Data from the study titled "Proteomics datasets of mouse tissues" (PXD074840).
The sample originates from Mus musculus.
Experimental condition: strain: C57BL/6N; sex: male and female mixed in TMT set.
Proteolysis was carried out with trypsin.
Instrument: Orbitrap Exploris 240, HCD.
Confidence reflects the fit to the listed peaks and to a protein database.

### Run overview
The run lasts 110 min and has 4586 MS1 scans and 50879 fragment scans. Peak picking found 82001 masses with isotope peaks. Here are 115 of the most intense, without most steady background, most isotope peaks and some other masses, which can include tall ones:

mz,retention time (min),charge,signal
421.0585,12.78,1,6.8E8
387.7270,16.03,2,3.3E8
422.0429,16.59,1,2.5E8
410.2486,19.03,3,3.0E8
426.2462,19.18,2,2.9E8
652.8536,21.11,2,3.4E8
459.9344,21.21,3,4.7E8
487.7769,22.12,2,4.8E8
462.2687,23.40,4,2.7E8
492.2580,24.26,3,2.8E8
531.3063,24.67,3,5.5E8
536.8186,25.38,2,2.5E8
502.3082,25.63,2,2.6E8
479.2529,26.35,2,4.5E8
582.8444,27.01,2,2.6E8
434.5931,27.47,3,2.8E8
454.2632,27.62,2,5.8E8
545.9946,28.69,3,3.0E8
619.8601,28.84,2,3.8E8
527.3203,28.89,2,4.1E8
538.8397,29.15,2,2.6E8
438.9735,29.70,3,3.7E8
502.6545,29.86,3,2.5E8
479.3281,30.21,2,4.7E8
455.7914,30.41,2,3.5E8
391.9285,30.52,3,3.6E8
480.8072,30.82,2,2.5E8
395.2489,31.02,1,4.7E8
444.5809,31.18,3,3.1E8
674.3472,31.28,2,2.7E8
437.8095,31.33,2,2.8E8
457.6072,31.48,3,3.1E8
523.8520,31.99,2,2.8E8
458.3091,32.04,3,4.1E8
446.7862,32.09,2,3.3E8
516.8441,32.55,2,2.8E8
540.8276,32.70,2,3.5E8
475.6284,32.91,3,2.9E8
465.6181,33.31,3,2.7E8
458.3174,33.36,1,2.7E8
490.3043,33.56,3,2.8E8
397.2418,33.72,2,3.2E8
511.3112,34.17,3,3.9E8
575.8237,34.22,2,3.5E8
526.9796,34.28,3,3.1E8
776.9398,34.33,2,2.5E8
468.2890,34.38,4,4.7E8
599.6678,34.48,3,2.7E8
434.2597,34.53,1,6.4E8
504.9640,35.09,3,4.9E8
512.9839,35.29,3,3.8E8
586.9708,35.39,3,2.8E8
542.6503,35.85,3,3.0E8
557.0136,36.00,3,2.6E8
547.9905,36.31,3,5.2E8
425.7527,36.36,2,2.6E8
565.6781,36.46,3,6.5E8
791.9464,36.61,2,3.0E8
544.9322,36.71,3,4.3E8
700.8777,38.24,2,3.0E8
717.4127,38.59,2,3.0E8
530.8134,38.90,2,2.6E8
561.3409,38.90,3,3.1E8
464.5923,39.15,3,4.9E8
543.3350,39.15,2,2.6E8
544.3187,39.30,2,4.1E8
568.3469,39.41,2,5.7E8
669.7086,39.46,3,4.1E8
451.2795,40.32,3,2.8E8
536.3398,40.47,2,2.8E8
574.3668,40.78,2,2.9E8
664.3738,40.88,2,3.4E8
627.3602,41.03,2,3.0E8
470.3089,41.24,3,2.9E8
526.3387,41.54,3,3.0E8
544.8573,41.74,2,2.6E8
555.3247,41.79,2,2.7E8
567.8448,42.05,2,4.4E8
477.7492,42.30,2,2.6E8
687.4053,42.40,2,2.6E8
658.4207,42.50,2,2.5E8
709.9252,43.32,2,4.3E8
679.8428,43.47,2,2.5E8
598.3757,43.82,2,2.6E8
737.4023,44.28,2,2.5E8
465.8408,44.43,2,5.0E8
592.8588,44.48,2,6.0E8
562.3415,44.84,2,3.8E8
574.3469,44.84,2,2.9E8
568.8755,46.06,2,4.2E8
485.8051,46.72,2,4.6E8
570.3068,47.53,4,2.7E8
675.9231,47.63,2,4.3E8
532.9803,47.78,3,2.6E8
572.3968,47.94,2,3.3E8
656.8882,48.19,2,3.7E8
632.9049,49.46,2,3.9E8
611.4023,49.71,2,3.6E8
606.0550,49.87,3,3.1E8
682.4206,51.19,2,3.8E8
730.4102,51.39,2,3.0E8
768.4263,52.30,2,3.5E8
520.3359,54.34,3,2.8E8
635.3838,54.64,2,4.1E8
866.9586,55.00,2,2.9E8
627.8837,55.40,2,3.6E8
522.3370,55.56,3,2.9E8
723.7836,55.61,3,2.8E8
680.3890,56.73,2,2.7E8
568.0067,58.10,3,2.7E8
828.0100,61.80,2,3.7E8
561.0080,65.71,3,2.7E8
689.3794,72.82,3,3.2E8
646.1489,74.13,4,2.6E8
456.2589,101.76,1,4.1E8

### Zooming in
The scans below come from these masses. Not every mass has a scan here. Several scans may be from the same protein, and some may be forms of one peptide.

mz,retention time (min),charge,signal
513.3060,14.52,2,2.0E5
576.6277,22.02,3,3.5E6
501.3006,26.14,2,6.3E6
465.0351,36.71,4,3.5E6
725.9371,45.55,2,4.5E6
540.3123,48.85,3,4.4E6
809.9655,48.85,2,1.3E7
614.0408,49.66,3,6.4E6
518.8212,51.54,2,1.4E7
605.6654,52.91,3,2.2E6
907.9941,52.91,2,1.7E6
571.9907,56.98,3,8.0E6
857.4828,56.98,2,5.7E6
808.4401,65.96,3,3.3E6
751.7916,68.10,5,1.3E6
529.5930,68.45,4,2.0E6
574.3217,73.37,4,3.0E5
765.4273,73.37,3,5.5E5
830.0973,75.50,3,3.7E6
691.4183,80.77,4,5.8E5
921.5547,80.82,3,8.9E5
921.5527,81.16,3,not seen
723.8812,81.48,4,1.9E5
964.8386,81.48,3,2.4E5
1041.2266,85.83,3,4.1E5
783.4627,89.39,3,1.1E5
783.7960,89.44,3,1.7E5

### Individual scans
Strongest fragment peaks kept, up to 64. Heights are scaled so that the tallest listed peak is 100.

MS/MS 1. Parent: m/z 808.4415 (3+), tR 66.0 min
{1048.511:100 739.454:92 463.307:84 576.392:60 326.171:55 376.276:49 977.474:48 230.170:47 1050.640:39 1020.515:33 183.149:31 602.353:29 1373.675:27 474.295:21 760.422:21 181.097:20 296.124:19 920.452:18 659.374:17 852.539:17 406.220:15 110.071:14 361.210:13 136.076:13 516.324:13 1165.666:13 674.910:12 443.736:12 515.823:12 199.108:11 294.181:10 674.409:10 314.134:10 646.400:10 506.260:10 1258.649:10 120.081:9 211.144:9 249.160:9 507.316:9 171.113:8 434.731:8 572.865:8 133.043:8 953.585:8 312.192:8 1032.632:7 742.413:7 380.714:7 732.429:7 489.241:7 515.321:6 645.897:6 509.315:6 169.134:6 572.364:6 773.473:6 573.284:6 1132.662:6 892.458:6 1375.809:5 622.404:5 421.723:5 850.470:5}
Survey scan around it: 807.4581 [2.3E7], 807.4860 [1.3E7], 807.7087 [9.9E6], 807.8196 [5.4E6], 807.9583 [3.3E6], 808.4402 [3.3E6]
Identified fragments:
- 133.043: C(cam) immonium
- 136.076: Y immonium
- 171.113: PT-28 internal
- 181.097: PT-18 internal
- 183.149: PI-28 internal
- 199.108: PT internal
- 211.144: PI internal
- 230.170: tag ion
- 294.181: PTI-18 internal
- 296.124: DPT-18 internal
- 312.192: PTI internal
- 314.134: DPT internal
- 326.171: PID internal
- 361.210: b1
- 376.276: y1
- 463.307: y2
- 474.295: b2
- 576.392: y3
- 602.353: b3
- 659.374: b4
- 732.429: a5
- 739.454: y4
- 742.413: b5-18
- 760.422: b5
- 852.539: y5
- 892.458: a6
- 920.452: b6
- 953.585: y6
- 977.474: b7
- 1020.515: a8
- 1032.632: y7-18
- 1048.511: b8
- 1050.640: y7
- 1165.666: y8
- 1258.649: b10
- 1373.675: b11
- 1375.809: y10
Interpretation: [TMT6plex]-MLQGTC[Carbamidomethyl]GAPIDPTIYLSK[TMT6plex]
Conf.: 0.99

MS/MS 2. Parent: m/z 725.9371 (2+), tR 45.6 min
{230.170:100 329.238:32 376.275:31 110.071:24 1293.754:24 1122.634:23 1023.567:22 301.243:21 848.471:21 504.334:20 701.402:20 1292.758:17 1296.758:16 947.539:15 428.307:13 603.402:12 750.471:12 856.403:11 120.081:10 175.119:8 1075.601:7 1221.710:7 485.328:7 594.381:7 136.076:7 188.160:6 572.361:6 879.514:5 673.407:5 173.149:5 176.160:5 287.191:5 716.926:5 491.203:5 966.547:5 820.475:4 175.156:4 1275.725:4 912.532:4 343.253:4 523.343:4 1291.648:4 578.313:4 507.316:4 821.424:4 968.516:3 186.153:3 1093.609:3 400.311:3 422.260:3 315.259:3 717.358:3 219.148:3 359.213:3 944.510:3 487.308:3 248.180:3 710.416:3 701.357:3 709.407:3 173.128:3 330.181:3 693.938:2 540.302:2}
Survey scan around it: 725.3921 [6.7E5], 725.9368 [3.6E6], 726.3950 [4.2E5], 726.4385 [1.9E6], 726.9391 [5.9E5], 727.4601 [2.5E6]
Identified fragments:
- 120.081: F immonium
- 230.170: tag ion
- 301.243: a1
- 329.238: b1
- 376.275: y1
- 400.311: a2
- 428.307: b2
- 485.328: b3
- 487.308: y2-17
- 504.334: y2
- 572.361: b4
- 603.402: y3
- 673.407: a5
- 701.402: b5
- 716.926: prec-18^2
- 750.471: y4
- 820.475: a6
- 848.471: b6
- 879.514: y5
- 947.539: b7
- 966.547: y6
- 1023.567: y7
- 1075.601: b8
- 1122.634: y8
Interpretation: [TMT6plex]-VVGSEFVQK[TMT6plex]
Conf.: 0.99

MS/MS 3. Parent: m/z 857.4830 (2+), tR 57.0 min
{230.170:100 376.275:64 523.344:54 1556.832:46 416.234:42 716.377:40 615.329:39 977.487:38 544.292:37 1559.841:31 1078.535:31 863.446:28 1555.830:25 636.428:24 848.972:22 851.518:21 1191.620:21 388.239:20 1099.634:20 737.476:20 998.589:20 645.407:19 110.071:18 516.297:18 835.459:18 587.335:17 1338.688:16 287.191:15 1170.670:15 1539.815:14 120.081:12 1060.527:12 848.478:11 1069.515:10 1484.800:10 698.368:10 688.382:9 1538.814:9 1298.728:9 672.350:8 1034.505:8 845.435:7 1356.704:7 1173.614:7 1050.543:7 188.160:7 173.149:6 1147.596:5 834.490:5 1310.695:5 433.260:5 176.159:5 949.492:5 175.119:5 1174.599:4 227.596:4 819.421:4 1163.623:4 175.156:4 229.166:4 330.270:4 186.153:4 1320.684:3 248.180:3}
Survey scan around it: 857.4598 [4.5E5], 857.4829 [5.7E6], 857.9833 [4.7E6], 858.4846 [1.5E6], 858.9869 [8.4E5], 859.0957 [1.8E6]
Identified fragments:
- 120.081: F immonium
- 230.170: tag ion
- 287.191: b1
- 376.275: y1
- 388.239: a2
- 416.234: b2
- 516.297: a3
- 523.344: y2
- 544.292: b3
- 587.335: a4
- 615.329: b4
- 636.428: y3
- 688.382: a5
- 698.368: b5-18
- 716.377: b5
- 737.476: y4
- 834.490: y5-17
- 845.435: b6-18
- 848.478: prec-18^2
- 848.972: prec-17^2
- 851.518: y5
- 863.446: b6
- 949.492: a7
- 977.487: b7
- 998.589: y6
- 1050.543: a8
- 1060.527: b8-18
- 1078.535: b8
- 1099.634: y7
- 1163.623: a9
- 1170.670: y8
- 1173.614: b9-18
- 1174.599: b9-17
- 1191.620: b9
- 1298.728: y9
- 1310.695: a10
- 1320.684: b10-18
- 1338.688: b10
Interpretation: [TMT6plex]-GEQATFNTLFK[TMT6plex]
Conf.: 0.99

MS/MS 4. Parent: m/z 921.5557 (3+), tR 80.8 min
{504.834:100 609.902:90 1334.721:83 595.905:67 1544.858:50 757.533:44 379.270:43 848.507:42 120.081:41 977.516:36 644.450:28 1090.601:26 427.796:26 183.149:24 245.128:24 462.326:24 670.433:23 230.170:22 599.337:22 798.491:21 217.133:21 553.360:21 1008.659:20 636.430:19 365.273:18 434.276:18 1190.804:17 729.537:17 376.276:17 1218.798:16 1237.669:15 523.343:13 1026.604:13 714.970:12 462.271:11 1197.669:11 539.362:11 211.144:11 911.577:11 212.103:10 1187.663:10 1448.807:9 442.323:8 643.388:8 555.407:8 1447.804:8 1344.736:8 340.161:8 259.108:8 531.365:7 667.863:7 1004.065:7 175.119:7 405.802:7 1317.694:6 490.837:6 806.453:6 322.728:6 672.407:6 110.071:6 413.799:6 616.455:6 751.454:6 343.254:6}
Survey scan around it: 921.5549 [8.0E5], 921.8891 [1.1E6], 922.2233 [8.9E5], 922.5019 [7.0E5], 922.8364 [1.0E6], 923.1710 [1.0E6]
Identified fragments:
- 120.081: F immonium
- 175.119: y1
- 183.149: LP-28 internal
- 211.144: LP internal
- 217.133: PF-28 internal
- 230.170: tag ion
- 245.128: PF internal
- 322.728: b2^2
- 379.270: b3^2
- 427.796: b4^2
- 462.271: PPGPI internal
- 504.834: b6^2
- 553.360: b7^2
- 609.902: b8^2
- 616.455: a2
- 643.388: y5
- 644.450: b2
- 667.863: y11^2
- 714.970: b10^2
- 729.537: a3
- 757.533: b3
- 806.453: y6
- 977.516: y8
- 1008.659: b6
- 1090.601: y9
- 1190.804: a8
- 1218.798: b8
- 1237.669: y10
- 1317.694: y11-17
- 1334.721: y11
- 1447.804: y12
- 1448.807: y12 iso1
- 1544.858: y13
Interpretation: [TMT6plex]-GK[TMT6plex]LPPGPIPLPFIGNYLQLNR
Conf.: 0.99
Likely interfering peptide: [TMT6plex]-LVIDQIDNGFFSPNQPDLFK[TMT6plex], charge 3, m/z 922.50; its peaks: y1 376.276, b2 442.323, y2 523.343, b3 555.407, y3 636.430, b4 670.433, y4 751.454, b5 798.491, y5 848.507, b6 911.577, b7 1026.604, y8 1187.663, b9 1197.669, b10 1344.736

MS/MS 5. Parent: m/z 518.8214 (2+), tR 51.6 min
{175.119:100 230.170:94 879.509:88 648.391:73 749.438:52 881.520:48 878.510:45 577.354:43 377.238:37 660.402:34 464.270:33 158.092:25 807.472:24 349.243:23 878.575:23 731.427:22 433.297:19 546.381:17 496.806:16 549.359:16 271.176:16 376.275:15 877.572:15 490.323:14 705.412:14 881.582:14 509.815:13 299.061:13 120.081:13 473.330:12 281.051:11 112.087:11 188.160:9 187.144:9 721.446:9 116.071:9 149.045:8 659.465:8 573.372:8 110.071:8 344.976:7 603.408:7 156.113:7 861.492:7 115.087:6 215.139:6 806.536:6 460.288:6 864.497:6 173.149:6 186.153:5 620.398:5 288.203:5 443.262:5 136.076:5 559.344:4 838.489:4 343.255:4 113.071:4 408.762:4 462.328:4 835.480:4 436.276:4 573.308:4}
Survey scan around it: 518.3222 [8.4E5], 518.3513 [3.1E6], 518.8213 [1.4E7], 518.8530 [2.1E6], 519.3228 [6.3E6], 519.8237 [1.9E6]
Identified fragments:
- 112.087: R-17 immonium
- 120.081: F immonium
- 158.092: y1-17
- 175.119: y1
- 187.144: TL-28 internal
- 215.139: TL internal
- 230.170: tag ion
- 271.176: y2-17
- 288.203: y2
- 349.243: a1
- 377.238: b1
- 436.276: a2
- 443.262: y4-17
- 460.288: y4
- 464.270: b2
- 509.815: prec-18^2
- 549.359: a3
- 559.344: b3-18
- 573.372: y5
- 577.354: b3
- 620.398: a4
- 648.391: b4
- 660.402: y6
- 721.446: a5
- 731.427: b5-18
- 749.438: b5
Interpretation: [TMT6plex]-FSIATLR
Conf.: 0.99

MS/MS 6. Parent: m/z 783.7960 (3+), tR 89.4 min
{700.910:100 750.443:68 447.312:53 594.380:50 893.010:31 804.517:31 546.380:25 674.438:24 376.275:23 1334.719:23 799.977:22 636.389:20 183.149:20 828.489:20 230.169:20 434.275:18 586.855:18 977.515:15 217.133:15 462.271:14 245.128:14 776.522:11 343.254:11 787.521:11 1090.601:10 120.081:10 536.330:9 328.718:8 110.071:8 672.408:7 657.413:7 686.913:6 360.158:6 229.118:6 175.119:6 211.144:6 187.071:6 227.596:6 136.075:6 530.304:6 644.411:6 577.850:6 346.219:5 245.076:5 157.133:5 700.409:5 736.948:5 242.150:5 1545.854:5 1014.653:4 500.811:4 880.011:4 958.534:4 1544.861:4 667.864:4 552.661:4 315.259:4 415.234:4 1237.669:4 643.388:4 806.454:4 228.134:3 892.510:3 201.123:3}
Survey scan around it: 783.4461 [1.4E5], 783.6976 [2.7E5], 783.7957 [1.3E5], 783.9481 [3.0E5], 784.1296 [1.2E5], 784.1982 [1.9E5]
Identified fragments:
- 120.081: F immonium
- 136.075: Y immonium
- 175.119: y1
- 230.169: tag ion
- 315.259: a1
- 343.254: b1
- 415.234: PFIG internal
- 462.271: PPGPI internal
- 530.304: y4
- 594.380: b4
- 643.388: y5
- 667.864: y11^2
- 776.522: a6
- 804.517: b6
- 806.454: y6
- 977.515: y8
- 1014.653: b8
- 1090.601: y9
- 1237.669: y10
- 1334.719: y11
- 1544.861: y13
- 1545.854: y13 iso1
Interpretation: [TMT6plex]-LPPGPIPLPFIGNYLQLNR as its M+1 isotope
Conf.: 0.99

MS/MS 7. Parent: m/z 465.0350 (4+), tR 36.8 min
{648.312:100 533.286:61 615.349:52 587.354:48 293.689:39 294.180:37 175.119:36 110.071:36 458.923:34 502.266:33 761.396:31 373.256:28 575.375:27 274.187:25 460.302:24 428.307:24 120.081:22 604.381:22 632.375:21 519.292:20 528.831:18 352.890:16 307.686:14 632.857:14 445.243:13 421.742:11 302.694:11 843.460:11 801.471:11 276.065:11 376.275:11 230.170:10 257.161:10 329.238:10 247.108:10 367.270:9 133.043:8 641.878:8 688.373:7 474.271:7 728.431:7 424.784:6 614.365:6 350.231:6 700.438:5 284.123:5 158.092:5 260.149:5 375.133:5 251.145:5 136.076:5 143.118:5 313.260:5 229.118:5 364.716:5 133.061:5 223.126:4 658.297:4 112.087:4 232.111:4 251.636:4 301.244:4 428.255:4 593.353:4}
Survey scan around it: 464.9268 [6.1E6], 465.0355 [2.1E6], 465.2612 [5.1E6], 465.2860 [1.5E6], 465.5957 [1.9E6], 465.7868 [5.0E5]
Identified fragments:
- 110.071: H immonium
- 120.081: F immonium
- 230.170: tag ion
- 301.244: a1
- 329.238: b1
- 352.890: y5^3
- 367.270: y2^2
- 376.275: y1
- 424.784: y3^2
- 428.255: y7^3
- 428.307: b2
- 460.302: y4^2
- 528.831: y5^2
- 575.375: b3
- 593.353: y6^2
- 641.878: y7^2
- 801.471: b5
Interpretation: [TMT6plex]-VVFPEHADK[TMT6plex]K[TMT6plex]
Conf.: 0.99

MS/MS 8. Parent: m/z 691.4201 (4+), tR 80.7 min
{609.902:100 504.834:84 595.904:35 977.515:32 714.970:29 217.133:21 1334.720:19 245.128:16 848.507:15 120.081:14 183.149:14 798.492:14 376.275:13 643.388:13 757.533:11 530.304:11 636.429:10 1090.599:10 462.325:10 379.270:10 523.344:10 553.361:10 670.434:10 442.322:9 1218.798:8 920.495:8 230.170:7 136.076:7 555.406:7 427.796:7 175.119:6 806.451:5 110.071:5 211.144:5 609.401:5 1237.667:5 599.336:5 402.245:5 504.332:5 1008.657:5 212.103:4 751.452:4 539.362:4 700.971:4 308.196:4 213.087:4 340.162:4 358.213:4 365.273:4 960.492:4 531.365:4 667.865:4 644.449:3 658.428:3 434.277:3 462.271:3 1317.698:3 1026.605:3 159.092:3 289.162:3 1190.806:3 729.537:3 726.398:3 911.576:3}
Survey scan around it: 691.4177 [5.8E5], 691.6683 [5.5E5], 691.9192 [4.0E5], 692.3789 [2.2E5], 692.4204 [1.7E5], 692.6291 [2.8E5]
The same neutral mass as scan 4, at another charge and at about the same time. Shared peaks include scan 4's y1, y5, y6, y8, y9, y10, y11 and y11^2.
Identified fragments:
- 120.081: F immonium
- 136.076: Y immonium
- 175.119: y1
- 183.149: LP-28 internal
- 211.144: LP internal
- 217.133: PF-28 internal
- 230.170: tag ion
- 245.128: PF internal
- 289.162: y2
- 308.196: LPP internal
- 358.213: LPF internal
- 379.270: b3^2
- 402.245: y3
- 427.796: b4^2
- 462.271: PPGPI internal
- 504.834: b6^2
- 530.304: y4
- 553.361: b7^2
- 609.902: b8^2
- 643.388: y5
- 644.449: b2
- 658.428: b9^2
- 667.865: y11^2
- 714.970: b10^2
- 729.537: a3
- 757.533: b3
- 806.451: y6
- 920.495: y7
- 960.492: y8-17
- 977.515: y8
- 1008.657: b6
- 1090.599: y9
- 1190.806: a8
- 1218.798: b8
- 1237.667: y10
- 1317.698: y11-17
- 1334.720: y11
Interpretation: [TMT6plex]-GK[TMT6plex]LPPGPIPLPFIGNYLQLNR
Conf.: 0.99
Likely interfering peptide: [TMT6plex]-LVIDQIDNGFFSPNQPDLFK[TMT6plex], charge 4, m/z 692.13; its peaks: y1 376.275, b2 442.322, y2 523.344, b3 555.406, y3 636.429, b4 670.434, y4 751.452, b5 798.492, y5 848.507, b6 911.576, b7 1026.605

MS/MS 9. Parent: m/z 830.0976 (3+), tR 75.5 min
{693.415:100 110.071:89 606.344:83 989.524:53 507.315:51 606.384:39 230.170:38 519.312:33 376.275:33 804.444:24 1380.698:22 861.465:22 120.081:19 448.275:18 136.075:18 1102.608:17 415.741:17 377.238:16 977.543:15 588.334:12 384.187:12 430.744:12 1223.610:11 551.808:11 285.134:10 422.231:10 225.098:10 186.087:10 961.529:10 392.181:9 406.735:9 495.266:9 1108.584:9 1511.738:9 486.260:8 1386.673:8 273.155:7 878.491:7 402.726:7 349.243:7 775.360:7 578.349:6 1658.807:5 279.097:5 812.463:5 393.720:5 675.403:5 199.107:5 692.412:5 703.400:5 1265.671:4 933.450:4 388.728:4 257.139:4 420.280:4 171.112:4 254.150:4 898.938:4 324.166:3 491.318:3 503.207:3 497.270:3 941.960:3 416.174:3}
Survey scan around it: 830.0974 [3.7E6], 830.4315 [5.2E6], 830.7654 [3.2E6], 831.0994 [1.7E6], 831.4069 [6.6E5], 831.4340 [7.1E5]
Identified fragments:
- 110.071: H immonium
- 120.081: F immonium
- 136.075: Y immonium
- 171.112: PT-28 internal
- 186.087: GQ internal
- 199.107: PT internal
- 225.098: HS internal
- 230.170: tag ion
- 257.139: FH-28 internal
- 279.097: YD internal
- 285.134: FH internal
- 324.166: HSV internal
- 349.243: a1
- 376.275: y1
- 377.238: b1
- 384.187: PTGQ internal
- 392.181: LYD internal
- 406.735: y5-18^2
- 415.741: y5^2
- 416.174: MFH internal
- 420.280: a2
- 448.275: b2
- 491.318: a3
- 497.270: PTGQL internal
- 503.207: MFHS internal
- 507.315: y2
- 519.312: b3
- 578.349: a4
- 588.334: b4-18
- 606.344: b4
- 606.384: y3
- 675.403: y4-18
- 693.415: y4
- 703.400: b5
- 804.444: b6
- 812.463: y5-18
- 861.465: b7
- 941.960: b15^2
- 961.529: a8
- 977.543: y6
- 989.524: b8
- 1102.608: b9
- 1108.584: y7
- 1223.610: y8
- 1265.671: b10
- 1380.698: b11
- 1386.673: y9
- 1511.738: b12
- 1658.807: b13
Interpretation: [TMT6plex]-FAASPTGQLYDMFHSVMK[TMT6plex]
Conf.: 0.99

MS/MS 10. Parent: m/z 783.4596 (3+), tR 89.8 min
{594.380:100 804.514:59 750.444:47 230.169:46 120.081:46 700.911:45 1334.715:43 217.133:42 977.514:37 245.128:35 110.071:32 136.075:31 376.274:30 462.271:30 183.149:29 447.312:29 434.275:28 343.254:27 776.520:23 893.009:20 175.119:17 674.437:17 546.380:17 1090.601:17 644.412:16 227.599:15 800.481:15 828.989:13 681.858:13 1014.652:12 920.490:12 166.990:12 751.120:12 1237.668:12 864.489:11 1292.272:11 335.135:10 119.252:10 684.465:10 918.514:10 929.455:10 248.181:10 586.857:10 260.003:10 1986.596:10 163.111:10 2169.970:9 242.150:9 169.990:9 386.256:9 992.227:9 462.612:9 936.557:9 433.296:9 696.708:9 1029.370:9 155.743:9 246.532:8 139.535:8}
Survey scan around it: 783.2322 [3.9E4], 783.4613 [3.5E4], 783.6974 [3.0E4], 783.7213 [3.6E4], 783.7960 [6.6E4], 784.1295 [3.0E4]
Compared with scan 4, this peptide measures about 414.29 Da lighter. Recurring here: that scan's y1, y8, y9, y10 and y11. Shifted by that mass: scan 4's b3 to 343.254 (b1 here), b6 to 594.380 (b4 here), b8 to 804.514 (b6 here).
Identified fragments:
- 120.081: F immonium
- 136.075: Y immonium
- 175.119: y1
- 230.169: tag ion
- 335.135: GNY internal
- 343.254: b1
- 462.271: PPGPI internal
- 594.380: b4
- 776.520: a6
- 804.514: b6
- 920.490: y7
- 977.514: y8
- 1014.652: b8
- 1090.601: y9
- 1237.668: y10
- 1334.715: y11
Interpretation: [TMT6plex]-LPPGPIPLPFIGNYLQLNR
Conf.: 0.99

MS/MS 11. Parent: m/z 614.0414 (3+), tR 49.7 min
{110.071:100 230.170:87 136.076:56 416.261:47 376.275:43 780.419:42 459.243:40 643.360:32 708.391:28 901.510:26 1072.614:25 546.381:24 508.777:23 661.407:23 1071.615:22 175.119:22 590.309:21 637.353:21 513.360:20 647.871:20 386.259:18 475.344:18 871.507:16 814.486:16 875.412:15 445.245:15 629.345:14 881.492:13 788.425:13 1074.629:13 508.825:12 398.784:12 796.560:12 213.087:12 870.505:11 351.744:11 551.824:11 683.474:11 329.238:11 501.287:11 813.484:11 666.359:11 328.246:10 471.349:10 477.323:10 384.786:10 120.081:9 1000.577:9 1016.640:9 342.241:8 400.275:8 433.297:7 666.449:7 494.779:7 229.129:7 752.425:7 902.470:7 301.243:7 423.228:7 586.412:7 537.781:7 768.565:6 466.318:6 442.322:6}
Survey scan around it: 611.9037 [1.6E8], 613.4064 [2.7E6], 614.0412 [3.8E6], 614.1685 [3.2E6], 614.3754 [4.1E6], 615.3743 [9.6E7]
Identified fragments:
- 136.076: Y immonium
- 230.170: tag ion
- 342.241: b4^2
- 376.275: y1
- 398.784: b5^2
- 475.344: y2
- 508.825: b7^2
- 546.381: y3
- 647.871: b9^2
- 661.407: y4
- 666.449: b4-17
- 683.474: b4
- 768.565: a5
- 796.560: b5
- 881.492: y6
- 1016.640: b7
Interpretation: [TMT6plex]-RVVVLYGYDAVK[TMT6plex]
Conf.: 0.99

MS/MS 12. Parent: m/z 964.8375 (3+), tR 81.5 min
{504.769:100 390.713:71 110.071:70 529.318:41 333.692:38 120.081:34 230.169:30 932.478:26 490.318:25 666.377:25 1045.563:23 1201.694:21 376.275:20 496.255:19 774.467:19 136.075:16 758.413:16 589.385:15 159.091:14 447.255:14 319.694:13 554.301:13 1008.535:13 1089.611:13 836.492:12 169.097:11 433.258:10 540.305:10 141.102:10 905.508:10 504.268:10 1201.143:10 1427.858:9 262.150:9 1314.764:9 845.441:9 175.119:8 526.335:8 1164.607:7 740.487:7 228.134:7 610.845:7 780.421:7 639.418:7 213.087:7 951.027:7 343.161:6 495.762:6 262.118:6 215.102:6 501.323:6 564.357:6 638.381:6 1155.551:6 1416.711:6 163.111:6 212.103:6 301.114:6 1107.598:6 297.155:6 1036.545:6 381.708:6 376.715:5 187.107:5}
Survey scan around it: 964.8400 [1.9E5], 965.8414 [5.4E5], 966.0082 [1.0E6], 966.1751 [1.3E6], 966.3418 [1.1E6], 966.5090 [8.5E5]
Identified fragments:
- 120.081: F immonium
- 136.075: Y immonium
- 230.169: tag ion
- 262.118: b2
- 376.275: y1
- 490.318: y2
- 589.385: y3
- 774.467: y5
- 905.508: y6
- 1036.545: y7
- 1155.551: b7
- 1164.607: y8
Interpretation: FNYEDK[TMT6plex]EFLSLLQMMGQVNK[TMT6plex]
Conf.: 0.90

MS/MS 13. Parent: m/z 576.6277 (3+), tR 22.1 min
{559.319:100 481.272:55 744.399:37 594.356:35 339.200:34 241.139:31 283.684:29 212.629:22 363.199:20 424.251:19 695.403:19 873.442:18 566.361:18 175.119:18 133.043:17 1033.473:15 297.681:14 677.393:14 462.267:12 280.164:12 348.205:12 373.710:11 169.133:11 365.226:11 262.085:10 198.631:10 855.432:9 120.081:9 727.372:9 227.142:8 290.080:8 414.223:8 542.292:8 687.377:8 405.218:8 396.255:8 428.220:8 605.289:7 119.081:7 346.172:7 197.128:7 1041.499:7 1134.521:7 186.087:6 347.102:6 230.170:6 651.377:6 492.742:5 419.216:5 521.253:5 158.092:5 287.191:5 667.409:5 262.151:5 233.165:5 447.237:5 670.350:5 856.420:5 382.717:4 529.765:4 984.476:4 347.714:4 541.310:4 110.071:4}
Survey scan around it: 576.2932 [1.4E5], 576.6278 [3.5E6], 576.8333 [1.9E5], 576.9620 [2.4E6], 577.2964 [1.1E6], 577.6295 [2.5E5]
Identified fragments:
- 110.071: H immonium
- 133.043: C(cam) immonium
- 158.092: y1-17
- 169.133: PV-28 internal
- 175.119: y1
- 186.087: GQ internal
- 197.128: PV internal
- 212.629: b2^2
- 230.170: tag ion
- 241.139: b3^2
- 262.085: TC[Carbamidomethyl] internal
- 262.151: y2
- 280.164: y5^2
- 287.191: b1
- 290.080: C[Carbamidomethyl]E internal
- 297.681: b4^2
- 339.200: b5-18^2
- 346.172: y3-17
- 347.102: C[Carbamidomethyl]EG internal
- 348.205: b5^2
- 363.199: y3
- 396.255: a2
- 419.216: b6-18^2
- 424.251: b2
- 428.220: b6^2
- 462.267: y4
- 481.272: b3
- 492.742: b7^2
- 521.253: b8^2
- 541.310: y5-18
- 542.292: y5-17
- 559.319: y5
- 566.361: a4
- 594.356: b4
- 667.409: a5
- 670.350: y6-17
- 677.393: b5-18
- 687.377: y6
- 695.403: b5
- 727.372: y7-17
- 744.399: y7
- 855.432: b6
- 856.420: y8-17
- 873.442: y8
- 984.476: b7
- 1033.473: y9
- 1041.499: b8
- 1134.521: y10
Interpretation: [TMT6plex]-GHGLTC[Carbamidomethyl]EGQPVTSR
Conf.: 0.99

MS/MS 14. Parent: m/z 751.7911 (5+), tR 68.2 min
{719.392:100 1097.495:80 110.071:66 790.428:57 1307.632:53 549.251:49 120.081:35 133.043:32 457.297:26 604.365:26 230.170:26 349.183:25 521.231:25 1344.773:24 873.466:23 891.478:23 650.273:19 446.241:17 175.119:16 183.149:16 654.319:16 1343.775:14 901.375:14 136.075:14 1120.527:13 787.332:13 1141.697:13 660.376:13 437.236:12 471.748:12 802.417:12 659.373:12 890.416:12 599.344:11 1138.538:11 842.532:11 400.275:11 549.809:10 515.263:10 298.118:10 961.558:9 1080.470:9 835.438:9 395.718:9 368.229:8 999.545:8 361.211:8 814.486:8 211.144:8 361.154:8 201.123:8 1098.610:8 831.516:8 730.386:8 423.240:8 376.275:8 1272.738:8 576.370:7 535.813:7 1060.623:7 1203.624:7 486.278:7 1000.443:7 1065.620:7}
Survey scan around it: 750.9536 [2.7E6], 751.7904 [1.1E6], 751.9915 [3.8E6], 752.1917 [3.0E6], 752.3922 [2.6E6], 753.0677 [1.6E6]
Identified fragments:
- 110.071: H immonium
- 120.081: F immonium
- 133.043: C(cam) immonium
- 175.119: y1
- 183.149: PL-28 internal
- 201.123: SL internal
- 211.144: PL internal
- 230.170: tag ion
- 349.183: y3
- 361.154: C[Carbamidomethyl]SL internal
- 400.275: b2
- 457.297: b3
- 521.231: y5
- 549.251: y10^2
- 576.370: a4
- 604.365: b4
- 650.273: y6
- 654.319: y12^2
- 719.392: b5
- 787.332: y7
- 790.428: b6
- 802.417: y19^3
- 835.438: y20^3
- 873.466: b7-18
- 891.478: b7
- 901.375: y8
- 1000.443: y9
- 1080.470: y10-17
- 1097.495: y10
- 1120.527: b9-18
- 1138.538: b9
- 1307.632: y12
Interpretation: [TMT6plex]-GLGFDATC[Carbamidomethyl]SLVVLDK[TMT6plex]EFHPLPVNHEGDSSR
Conf.: 0.99

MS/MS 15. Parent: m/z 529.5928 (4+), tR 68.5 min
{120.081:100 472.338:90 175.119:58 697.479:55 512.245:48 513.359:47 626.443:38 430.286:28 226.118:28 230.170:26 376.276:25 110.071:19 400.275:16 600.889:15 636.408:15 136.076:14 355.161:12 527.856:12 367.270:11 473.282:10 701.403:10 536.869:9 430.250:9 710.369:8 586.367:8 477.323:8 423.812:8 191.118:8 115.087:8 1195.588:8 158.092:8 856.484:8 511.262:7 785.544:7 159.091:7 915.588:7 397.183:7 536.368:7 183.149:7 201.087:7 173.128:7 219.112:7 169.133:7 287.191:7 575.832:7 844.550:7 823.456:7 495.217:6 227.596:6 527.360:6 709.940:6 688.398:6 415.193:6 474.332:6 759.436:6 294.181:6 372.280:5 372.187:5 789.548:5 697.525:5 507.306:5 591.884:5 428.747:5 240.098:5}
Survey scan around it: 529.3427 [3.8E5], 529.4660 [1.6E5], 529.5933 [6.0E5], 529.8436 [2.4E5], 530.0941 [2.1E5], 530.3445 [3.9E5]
Identified fragments:
- 120.081: F immonium
- 191.118: AF-28 internal
- 201.087: AE internal
- 219.112: AF internal
- 226.118: QP internal
- 230.170: tag ion
- 287.191: b1
- 355.161: EQP internal
- 367.270: y2^2
- 372.280: a2
- 376.276: y1
- 400.275: b2
- 423.812: y3^2
- 472.338: y4^2
- 513.359: b3
- 527.856: y5-17^2
- 536.368: y5^2
- 536.869: y5^2 iso1
- 591.884: y6-18^2
- 600.889: y6^2
- 626.443: b4
- 636.408: y7^2
- 697.479: b5
- 709.940: y8^2
- 844.550: b6
- 915.588: b7
Interpretation: [TMT6plex]-GLLLAFAEQPIK[TMT6plex]K[TMT6plex]
Conf.: 0.99

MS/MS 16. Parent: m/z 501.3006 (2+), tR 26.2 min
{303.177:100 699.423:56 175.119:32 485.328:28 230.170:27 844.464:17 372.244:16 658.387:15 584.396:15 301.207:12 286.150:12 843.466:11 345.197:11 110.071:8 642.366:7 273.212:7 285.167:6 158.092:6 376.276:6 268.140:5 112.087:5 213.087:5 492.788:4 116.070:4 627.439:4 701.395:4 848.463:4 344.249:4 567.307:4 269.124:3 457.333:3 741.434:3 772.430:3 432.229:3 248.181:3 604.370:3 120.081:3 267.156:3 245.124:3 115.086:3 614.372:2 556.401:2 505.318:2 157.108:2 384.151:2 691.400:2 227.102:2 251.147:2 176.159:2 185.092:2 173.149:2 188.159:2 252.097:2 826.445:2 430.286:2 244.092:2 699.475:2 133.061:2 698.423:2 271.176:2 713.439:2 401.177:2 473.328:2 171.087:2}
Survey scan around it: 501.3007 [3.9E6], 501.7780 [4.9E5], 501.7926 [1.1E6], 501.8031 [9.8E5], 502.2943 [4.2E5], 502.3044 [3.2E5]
Identified fragments:
- 112.087: R-17 immonium
- 157.108: y1-18
- 158.092: y1-17
- 175.119: y1
- 230.170: tag ion
- 244.092: DQ internal
- 273.212: a1
- 285.167: y2-18
- 286.150: y2-17
- 301.207: b1
- 303.177: y2
- 344.249: a2
- 372.244: b2
- 401.177: y3-17
- 457.333: a3
- 485.328: b3
- 492.788: prec-17^2
- 556.401: a4
- 584.396: b4
- 699.423: b5
- 701.395: y6
Interpretation: [TMT6plex]-AALVDQR
Conf.: 0.99

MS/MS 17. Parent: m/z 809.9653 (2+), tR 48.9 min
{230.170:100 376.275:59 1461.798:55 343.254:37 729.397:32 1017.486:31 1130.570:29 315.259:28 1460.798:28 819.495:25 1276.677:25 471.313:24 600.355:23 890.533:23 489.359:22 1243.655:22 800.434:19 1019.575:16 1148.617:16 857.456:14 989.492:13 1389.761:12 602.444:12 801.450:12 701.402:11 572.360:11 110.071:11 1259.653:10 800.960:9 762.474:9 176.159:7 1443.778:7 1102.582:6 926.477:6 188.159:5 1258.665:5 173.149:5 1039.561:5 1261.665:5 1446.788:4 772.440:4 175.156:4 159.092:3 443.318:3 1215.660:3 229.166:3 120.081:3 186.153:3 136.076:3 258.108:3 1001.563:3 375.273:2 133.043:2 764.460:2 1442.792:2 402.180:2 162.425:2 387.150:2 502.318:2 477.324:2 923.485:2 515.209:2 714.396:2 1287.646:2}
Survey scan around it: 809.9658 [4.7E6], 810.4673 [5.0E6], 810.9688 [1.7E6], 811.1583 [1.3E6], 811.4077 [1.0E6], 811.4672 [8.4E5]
Identified fragments:
- 133.043: C(cam) immonium
- 230.170: tag ion
- 258.108: QE internal
- 315.259: a1
- 343.254: b1
- 376.275: y1
- 387.150: QEE internal
- 402.180: AGC[Carbamidomethyl]L internal
- 443.318: a2
- 471.313: b2
- 489.359: y2
- 572.360: a3
- 600.355: b3
- 602.444: y3
- 701.402: a4
- 729.397: b4
- 762.474: y4
- 772.440: a5
- 800.434: b5
- 800.960: prec-18^2
- 801.450: prec-17^2
- 819.495: y5
- 857.456: b6
- 890.533: y6
- 989.492: a7
- 1001.563: y7-18
- 1017.486: b7
- 1019.575: y7
- 1102.582: a8
- 1130.570: b8
- 1148.617: y8
- 1215.660: a9
- 1243.655: b9
- 1258.665: y9-18
- 1259.653: y9-17
- 1276.677: y9
Interpretation: [TMT6plex]-IQEEAGC[Carbamidomethyl]LIK[TMT6plex]
Conf.: 0.99

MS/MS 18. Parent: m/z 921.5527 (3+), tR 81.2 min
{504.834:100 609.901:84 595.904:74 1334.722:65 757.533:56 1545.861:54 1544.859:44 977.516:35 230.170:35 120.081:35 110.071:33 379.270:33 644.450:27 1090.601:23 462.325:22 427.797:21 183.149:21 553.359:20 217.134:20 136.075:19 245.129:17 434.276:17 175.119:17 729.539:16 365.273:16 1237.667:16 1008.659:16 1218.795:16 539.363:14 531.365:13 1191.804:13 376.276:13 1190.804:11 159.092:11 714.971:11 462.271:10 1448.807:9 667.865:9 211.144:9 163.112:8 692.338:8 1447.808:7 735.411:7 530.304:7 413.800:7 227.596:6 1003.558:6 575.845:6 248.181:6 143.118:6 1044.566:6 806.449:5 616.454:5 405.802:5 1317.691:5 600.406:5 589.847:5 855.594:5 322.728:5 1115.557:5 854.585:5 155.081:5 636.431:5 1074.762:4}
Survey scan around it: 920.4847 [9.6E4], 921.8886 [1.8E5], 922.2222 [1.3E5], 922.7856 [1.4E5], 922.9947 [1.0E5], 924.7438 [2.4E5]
Same precursor as scan 4 and at about the same time. The peaks in common include scan 4's y6, y8, y9, y10, y11, y11^2, y12 and y13.
Identified fragments:
- 120.081: F immonium
- 136.075: Y immonium
- 155.081: PG internal
- 175.119: y1
- 183.149: LP-28 internal
- 211.144: LP internal
- 217.134: PF-28 internal
- 230.170: tag ion
- 245.129: PF internal
- 322.728: b2^2
- 379.270: b3^2
- 427.797: b4^2
- 462.271: PPGPI internal
- 504.834: b6^2
- 530.304: y4
- 553.359: b7^2
- 609.901: b8^2
- 616.454: a2
- 644.450: b2
- 667.865: y11^2
- 692.338: PFIGNY internal
- 714.971: b10^2
- 729.539: a3
- 757.533: b3
- 806.449: y6
- 854.585: b4
- 855.594: b4 iso1
- 977.516: y8
- 1003.558: y18^2
- 1008.659: b6
- 1090.601: y9
- 1190.804: a8
- 1191.804: a8 iso1
- 1218.795: b8
- 1237.667: y10
- 1317.691: y11-17
- 1334.722: y11
- 1447.808: y12
- 1448.807: y12 iso1
- 1544.859: y13
- 1545.861: y13 iso1
Interpretation: [TMT6plex]-GK[TMT6plex]LPPGPIPLPFIGNYLQLNR
Conf.: 0.99

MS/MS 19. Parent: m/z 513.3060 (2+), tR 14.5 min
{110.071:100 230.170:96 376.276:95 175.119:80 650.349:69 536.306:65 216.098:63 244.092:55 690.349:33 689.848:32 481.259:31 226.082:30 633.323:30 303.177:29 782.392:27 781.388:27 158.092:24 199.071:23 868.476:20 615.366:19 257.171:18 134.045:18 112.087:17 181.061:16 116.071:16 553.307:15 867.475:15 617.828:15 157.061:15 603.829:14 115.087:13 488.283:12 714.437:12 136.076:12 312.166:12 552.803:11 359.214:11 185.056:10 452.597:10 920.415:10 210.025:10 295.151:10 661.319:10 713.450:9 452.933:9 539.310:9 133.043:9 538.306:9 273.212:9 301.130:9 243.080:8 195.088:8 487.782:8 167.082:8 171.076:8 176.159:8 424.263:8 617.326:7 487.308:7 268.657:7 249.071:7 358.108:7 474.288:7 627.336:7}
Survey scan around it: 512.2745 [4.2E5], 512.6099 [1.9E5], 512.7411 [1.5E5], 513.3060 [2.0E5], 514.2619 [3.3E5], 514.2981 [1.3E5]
Identified fragments:
- 110.071: H immonium
- 112.087: R-17 immonium
- 158.092: y1-17
- 175.119: y1
- 230.170: tag ion
- 273.212: a1
- 295.151: y2-17
- 487.308: b3
- 539.310: y4
- 615.366: b4
- 714.437: b5
Interpretation: [TMT6plex]-AVSQVHR
Conf.: 0.90

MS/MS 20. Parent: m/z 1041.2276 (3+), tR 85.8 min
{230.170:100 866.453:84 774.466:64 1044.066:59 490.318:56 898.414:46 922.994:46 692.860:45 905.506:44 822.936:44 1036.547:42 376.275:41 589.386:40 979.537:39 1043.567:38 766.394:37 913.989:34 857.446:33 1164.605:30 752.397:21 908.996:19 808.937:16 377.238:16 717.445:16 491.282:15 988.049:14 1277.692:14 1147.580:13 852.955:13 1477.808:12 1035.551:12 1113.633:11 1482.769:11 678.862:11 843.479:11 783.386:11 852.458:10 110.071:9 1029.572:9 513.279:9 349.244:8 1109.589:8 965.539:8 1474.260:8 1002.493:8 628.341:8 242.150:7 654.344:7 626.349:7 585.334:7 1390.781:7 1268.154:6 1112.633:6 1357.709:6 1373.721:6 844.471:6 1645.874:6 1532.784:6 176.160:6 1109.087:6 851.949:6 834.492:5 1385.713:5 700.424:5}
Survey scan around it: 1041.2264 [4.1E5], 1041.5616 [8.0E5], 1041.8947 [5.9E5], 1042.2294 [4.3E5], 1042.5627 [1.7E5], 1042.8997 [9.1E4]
Relative to scan 12, this peptide measures about 229.17 Da heavier. The peaks in common include scan 12's y1, y2, y3, y5, y6, y7 and y8. Moved by the same mass: scan 12's b2 to 491.282.
Identified fragments:
- 230.170: tag ion
- 242.150: LQ internal
- 349.244: a1
- 376.275: y1
- 377.238: b1
- 490.318: y2
- 491.282: b2
- 589.386: y3
- 626.349: a3
- 628.341: b6^2
- 654.344: b3
- 692.860: b7^2
- 700.424: y4-17
- 717.445: y4
- 766.394: b8^2
- 774.466: y5
- 783.386: b4
- 822.936: b9^2
- 857.446: b10-18^2
- 866.453: b10^2
- 898.414: b5
- 905.506: y6
- 913.989: b11-18^2
- 922.994: b11^2
- 979.537: b12^2
- 1035.551: prec-17^3
- 1036.547: y7
- 1043.567: b13^2
- 1044.066: b13^2 iso1
- 1109.087: b14^2
- 1109.589: b14^2 iso1
- 1112.633: y15^2
- 1147.580: y8-17
- 1164.605: y8
- 1277.692: y9
- 1390.781: y10
- 1477.808: y11
Interpretation: [TMT6plex]-FNYEDK[TMT6plex]EFLSLLQMMGQVNK[TMT6plex]
Conf.: 0.99

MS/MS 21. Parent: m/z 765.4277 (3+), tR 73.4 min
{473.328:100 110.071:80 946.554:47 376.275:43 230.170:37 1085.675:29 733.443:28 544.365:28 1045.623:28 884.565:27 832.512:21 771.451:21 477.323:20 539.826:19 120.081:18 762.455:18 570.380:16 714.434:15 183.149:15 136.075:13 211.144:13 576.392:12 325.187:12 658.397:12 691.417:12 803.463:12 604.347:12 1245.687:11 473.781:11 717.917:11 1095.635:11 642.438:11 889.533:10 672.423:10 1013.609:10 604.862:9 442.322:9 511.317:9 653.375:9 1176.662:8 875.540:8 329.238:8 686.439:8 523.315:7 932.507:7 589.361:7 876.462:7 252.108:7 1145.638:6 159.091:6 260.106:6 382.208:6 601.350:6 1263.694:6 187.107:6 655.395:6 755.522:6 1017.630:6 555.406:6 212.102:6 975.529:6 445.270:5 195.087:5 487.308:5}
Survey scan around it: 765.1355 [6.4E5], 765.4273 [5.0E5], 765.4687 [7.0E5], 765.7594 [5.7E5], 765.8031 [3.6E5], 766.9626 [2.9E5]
Identified fragments:
- 136.075: Y immonium
- 187.107: SV internal
- 230.170: tag ion
- 260.106: MQ internal
- 329.238: b1
- 376.275: y1
- 442.322: b2
- 473.328: y2
- 544.365: y3
- 570.380: b3
- 655.395: y4-17
- 672.423: y4
- 733.443: b4
- 803.463: y5
- 832.512: b5
- 889.533: b6
- 932.507: y6
- 946.554: b7
- 1017.630: a8
- 1045.623: b8
- 1176.662: b9
- 1245.687: b10-18
- 1263.694: b10
Interpretation: [TMT6plex]-VLQYVGGVMSVEMQAPK[TMT6plex]
Conf.: 0.99

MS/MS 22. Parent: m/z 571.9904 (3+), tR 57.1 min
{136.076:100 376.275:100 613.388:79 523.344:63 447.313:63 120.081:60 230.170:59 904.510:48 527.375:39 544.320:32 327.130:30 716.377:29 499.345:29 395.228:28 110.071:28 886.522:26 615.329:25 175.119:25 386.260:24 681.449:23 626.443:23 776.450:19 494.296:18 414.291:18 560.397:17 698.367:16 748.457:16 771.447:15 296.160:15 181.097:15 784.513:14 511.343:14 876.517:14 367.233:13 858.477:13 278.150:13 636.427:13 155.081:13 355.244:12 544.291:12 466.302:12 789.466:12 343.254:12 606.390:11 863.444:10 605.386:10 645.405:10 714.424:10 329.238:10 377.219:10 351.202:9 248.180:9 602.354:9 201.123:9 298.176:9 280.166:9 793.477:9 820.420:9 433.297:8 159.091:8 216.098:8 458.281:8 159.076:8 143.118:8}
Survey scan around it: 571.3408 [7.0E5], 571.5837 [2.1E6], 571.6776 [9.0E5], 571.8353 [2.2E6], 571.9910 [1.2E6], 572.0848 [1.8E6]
Same neutral mass as scan 3, in a different charge state and at about the same time. Shared peaks include that scan's b3, b4, b5, b6, y1, y2 and y3.
Identified fragments:
- 120.081: F immonium
- 230.170: tag ion
- 376.275: y1
- 523.344: y2
- 544.291: b3
- 615.329: b4
- 636.427: y3
- 698.367: b5-18
- 716.377: b5
- 863.444: b6
Interpretation: [TMT6plex]-GEQATFNTLFK[TMT6plex]
Conf.: 0.99

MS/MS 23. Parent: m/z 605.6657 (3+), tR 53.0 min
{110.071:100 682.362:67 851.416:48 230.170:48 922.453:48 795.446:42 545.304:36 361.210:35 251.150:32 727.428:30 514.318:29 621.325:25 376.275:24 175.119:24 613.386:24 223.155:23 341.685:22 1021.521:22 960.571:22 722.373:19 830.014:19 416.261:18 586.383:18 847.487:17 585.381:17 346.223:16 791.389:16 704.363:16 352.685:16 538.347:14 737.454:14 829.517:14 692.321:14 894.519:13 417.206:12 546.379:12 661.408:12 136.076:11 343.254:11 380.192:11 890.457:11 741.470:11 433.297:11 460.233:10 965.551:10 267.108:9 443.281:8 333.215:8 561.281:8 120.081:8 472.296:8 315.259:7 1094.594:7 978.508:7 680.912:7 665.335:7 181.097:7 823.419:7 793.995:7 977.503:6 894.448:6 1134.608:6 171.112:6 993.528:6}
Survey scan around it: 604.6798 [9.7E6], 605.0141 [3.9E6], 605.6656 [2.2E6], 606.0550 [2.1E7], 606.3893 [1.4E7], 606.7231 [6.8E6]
Identified fragments:
- 110.071: H immonium
- 136.076: Y immonium
- 175.119: y1
- 230.170: tag ion
- 333.215: a1
- 341.685: y5^2
- 361.210: b1
- 380.192: IHE internal
- 416.261: y3
- 545.304: y4
- 621.325: b3
- 665.335: y5-17
- 682.362: y5
- 704.363: b4-18
- 722.373: b4
- 795.446: y6
- 894.519: y7
- 965.551: y8
Interpretation: [TMT6plex]-MPYTQAVIHEIQR
Conf.: 0.99

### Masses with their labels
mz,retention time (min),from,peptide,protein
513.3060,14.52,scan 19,[TMT6plex]-AVSQVHR,Fggy
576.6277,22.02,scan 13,[TMT6plex]-GHGLTC[Carbamidomethyl]EGQPVTSR,Fggy
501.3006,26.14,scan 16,[TMT6plex]-AALVDQR,Fggy
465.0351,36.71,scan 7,[TMT6plex]-VVFPEHADK[TMT6plex]K[TMT6plex],Fggy
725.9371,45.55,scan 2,[TMT6plex]-VVGSEFVQK[TMT6plex],Psmc4
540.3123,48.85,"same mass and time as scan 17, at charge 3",[TMT6plex]-IQEEAGC[Carbamidomethyl]LIK[TMT6plex],Cyp2a12
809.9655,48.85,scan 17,[TMT6plex]-IQEEAGC[Carbamidomethyl]LIK[TMT6plex],Cyp2a12
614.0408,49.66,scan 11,[TMT6plex]-RVVVLYGYDAVK[TMT6plex],Cyp2a12
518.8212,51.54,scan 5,[TMT6plex]-FSIATLR,Cyp2a12 (or a close relative)
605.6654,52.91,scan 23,[TMT6plex]-MPYTQAVIHEIQR,a variant or close relative of Cyp2a12
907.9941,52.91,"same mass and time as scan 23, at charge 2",[TMT6plex]-MPYTQAVIHEIQR,a variant or close relative of Cyp2a12
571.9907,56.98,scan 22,[TMT6plex]-GEQATFNTLFK[TMT6plex],Cyp2a12
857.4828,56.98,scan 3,[TMT6plex]-GEQATFNTLFK[TMT6plex],Cyp2a12
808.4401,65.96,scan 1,[TMT6plex]-MLQGTC[Carbamidomethyl]GAPIDPTIYLSK[TMT6plex],Cyp2a12
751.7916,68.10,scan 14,[TMT6plex]-GLGFDATC[Carbamidomethyl]SLVVLDK[TMT6plex]EFHPLPVNHEGDSSR,Fggy
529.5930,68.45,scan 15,[TMT6plex]-GLLLAFAEQPIK[TMT6plex]K[TMT6plex],Fggy
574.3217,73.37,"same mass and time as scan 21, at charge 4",[TMT6plex]-VLQYVGGVMSVEMQAPK[TMT6plex],Fggy
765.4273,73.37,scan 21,[TMT6plex]-VLQYVGGVMSVEMQAPK[TMT6plex],Fggy
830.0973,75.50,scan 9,[TMT6plex]-FAASPTGQLYDMFHSVMK[TMT6plex],Cyp2a12
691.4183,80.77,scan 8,[TMT6plex]-GK[TMT6plex]LPPGPIPLPFIGNYLQLNR,Cyp2a12
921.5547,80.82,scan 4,[TMT6plex]-GK[TMT6plex]LPPGPIPLPFIGNYLQLNR,Cyp2a12
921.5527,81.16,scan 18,[TMT6plex]-GK[TMT6plex]LPPGPIPLPFIGNYLQLNR,Cyp2a12
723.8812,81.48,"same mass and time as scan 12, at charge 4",FNYEDK[TMT6plex]EFLSLLQMMGQVNK[TMT6plex],Cyp2a12
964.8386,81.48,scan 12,FNYEDK[TMT6plex]EFLSLLQMMGQVNK[TMT6plex],Cyp2a12
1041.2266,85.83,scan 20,[TMT6plex]-FNYEDK[TMT6plex]EFLSLLQMMGQVNK[TMT6plex],Cyp2a12
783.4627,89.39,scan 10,[TMT6plex]-LPPGPIPLPFIGNYLQLNR,Cyp2a12
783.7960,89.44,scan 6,[TMT6plex]-LPPGPIPLPFIGNYLQLNR as its M+1 isotope,Cyp2a12

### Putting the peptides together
- Scans 1, 3, 4, 5, 6, 8, 9, 10, 11, 12, 17, 18, 20, 22 and 23: 10 peptides of Cytochrome P450 2A12 (Cyp2a12, P56593) or of its close relatives.
- Scans 7, 13, 14, 15, 16, 19 and 21: 7 peptides of FGGY carbohydrate kinase domain-containing protein (Fggy, A2AJL3). These scans cover residues 25-44, 81-110, 120-126, 134-150, 276-289 and 517-526 of its 552 residues.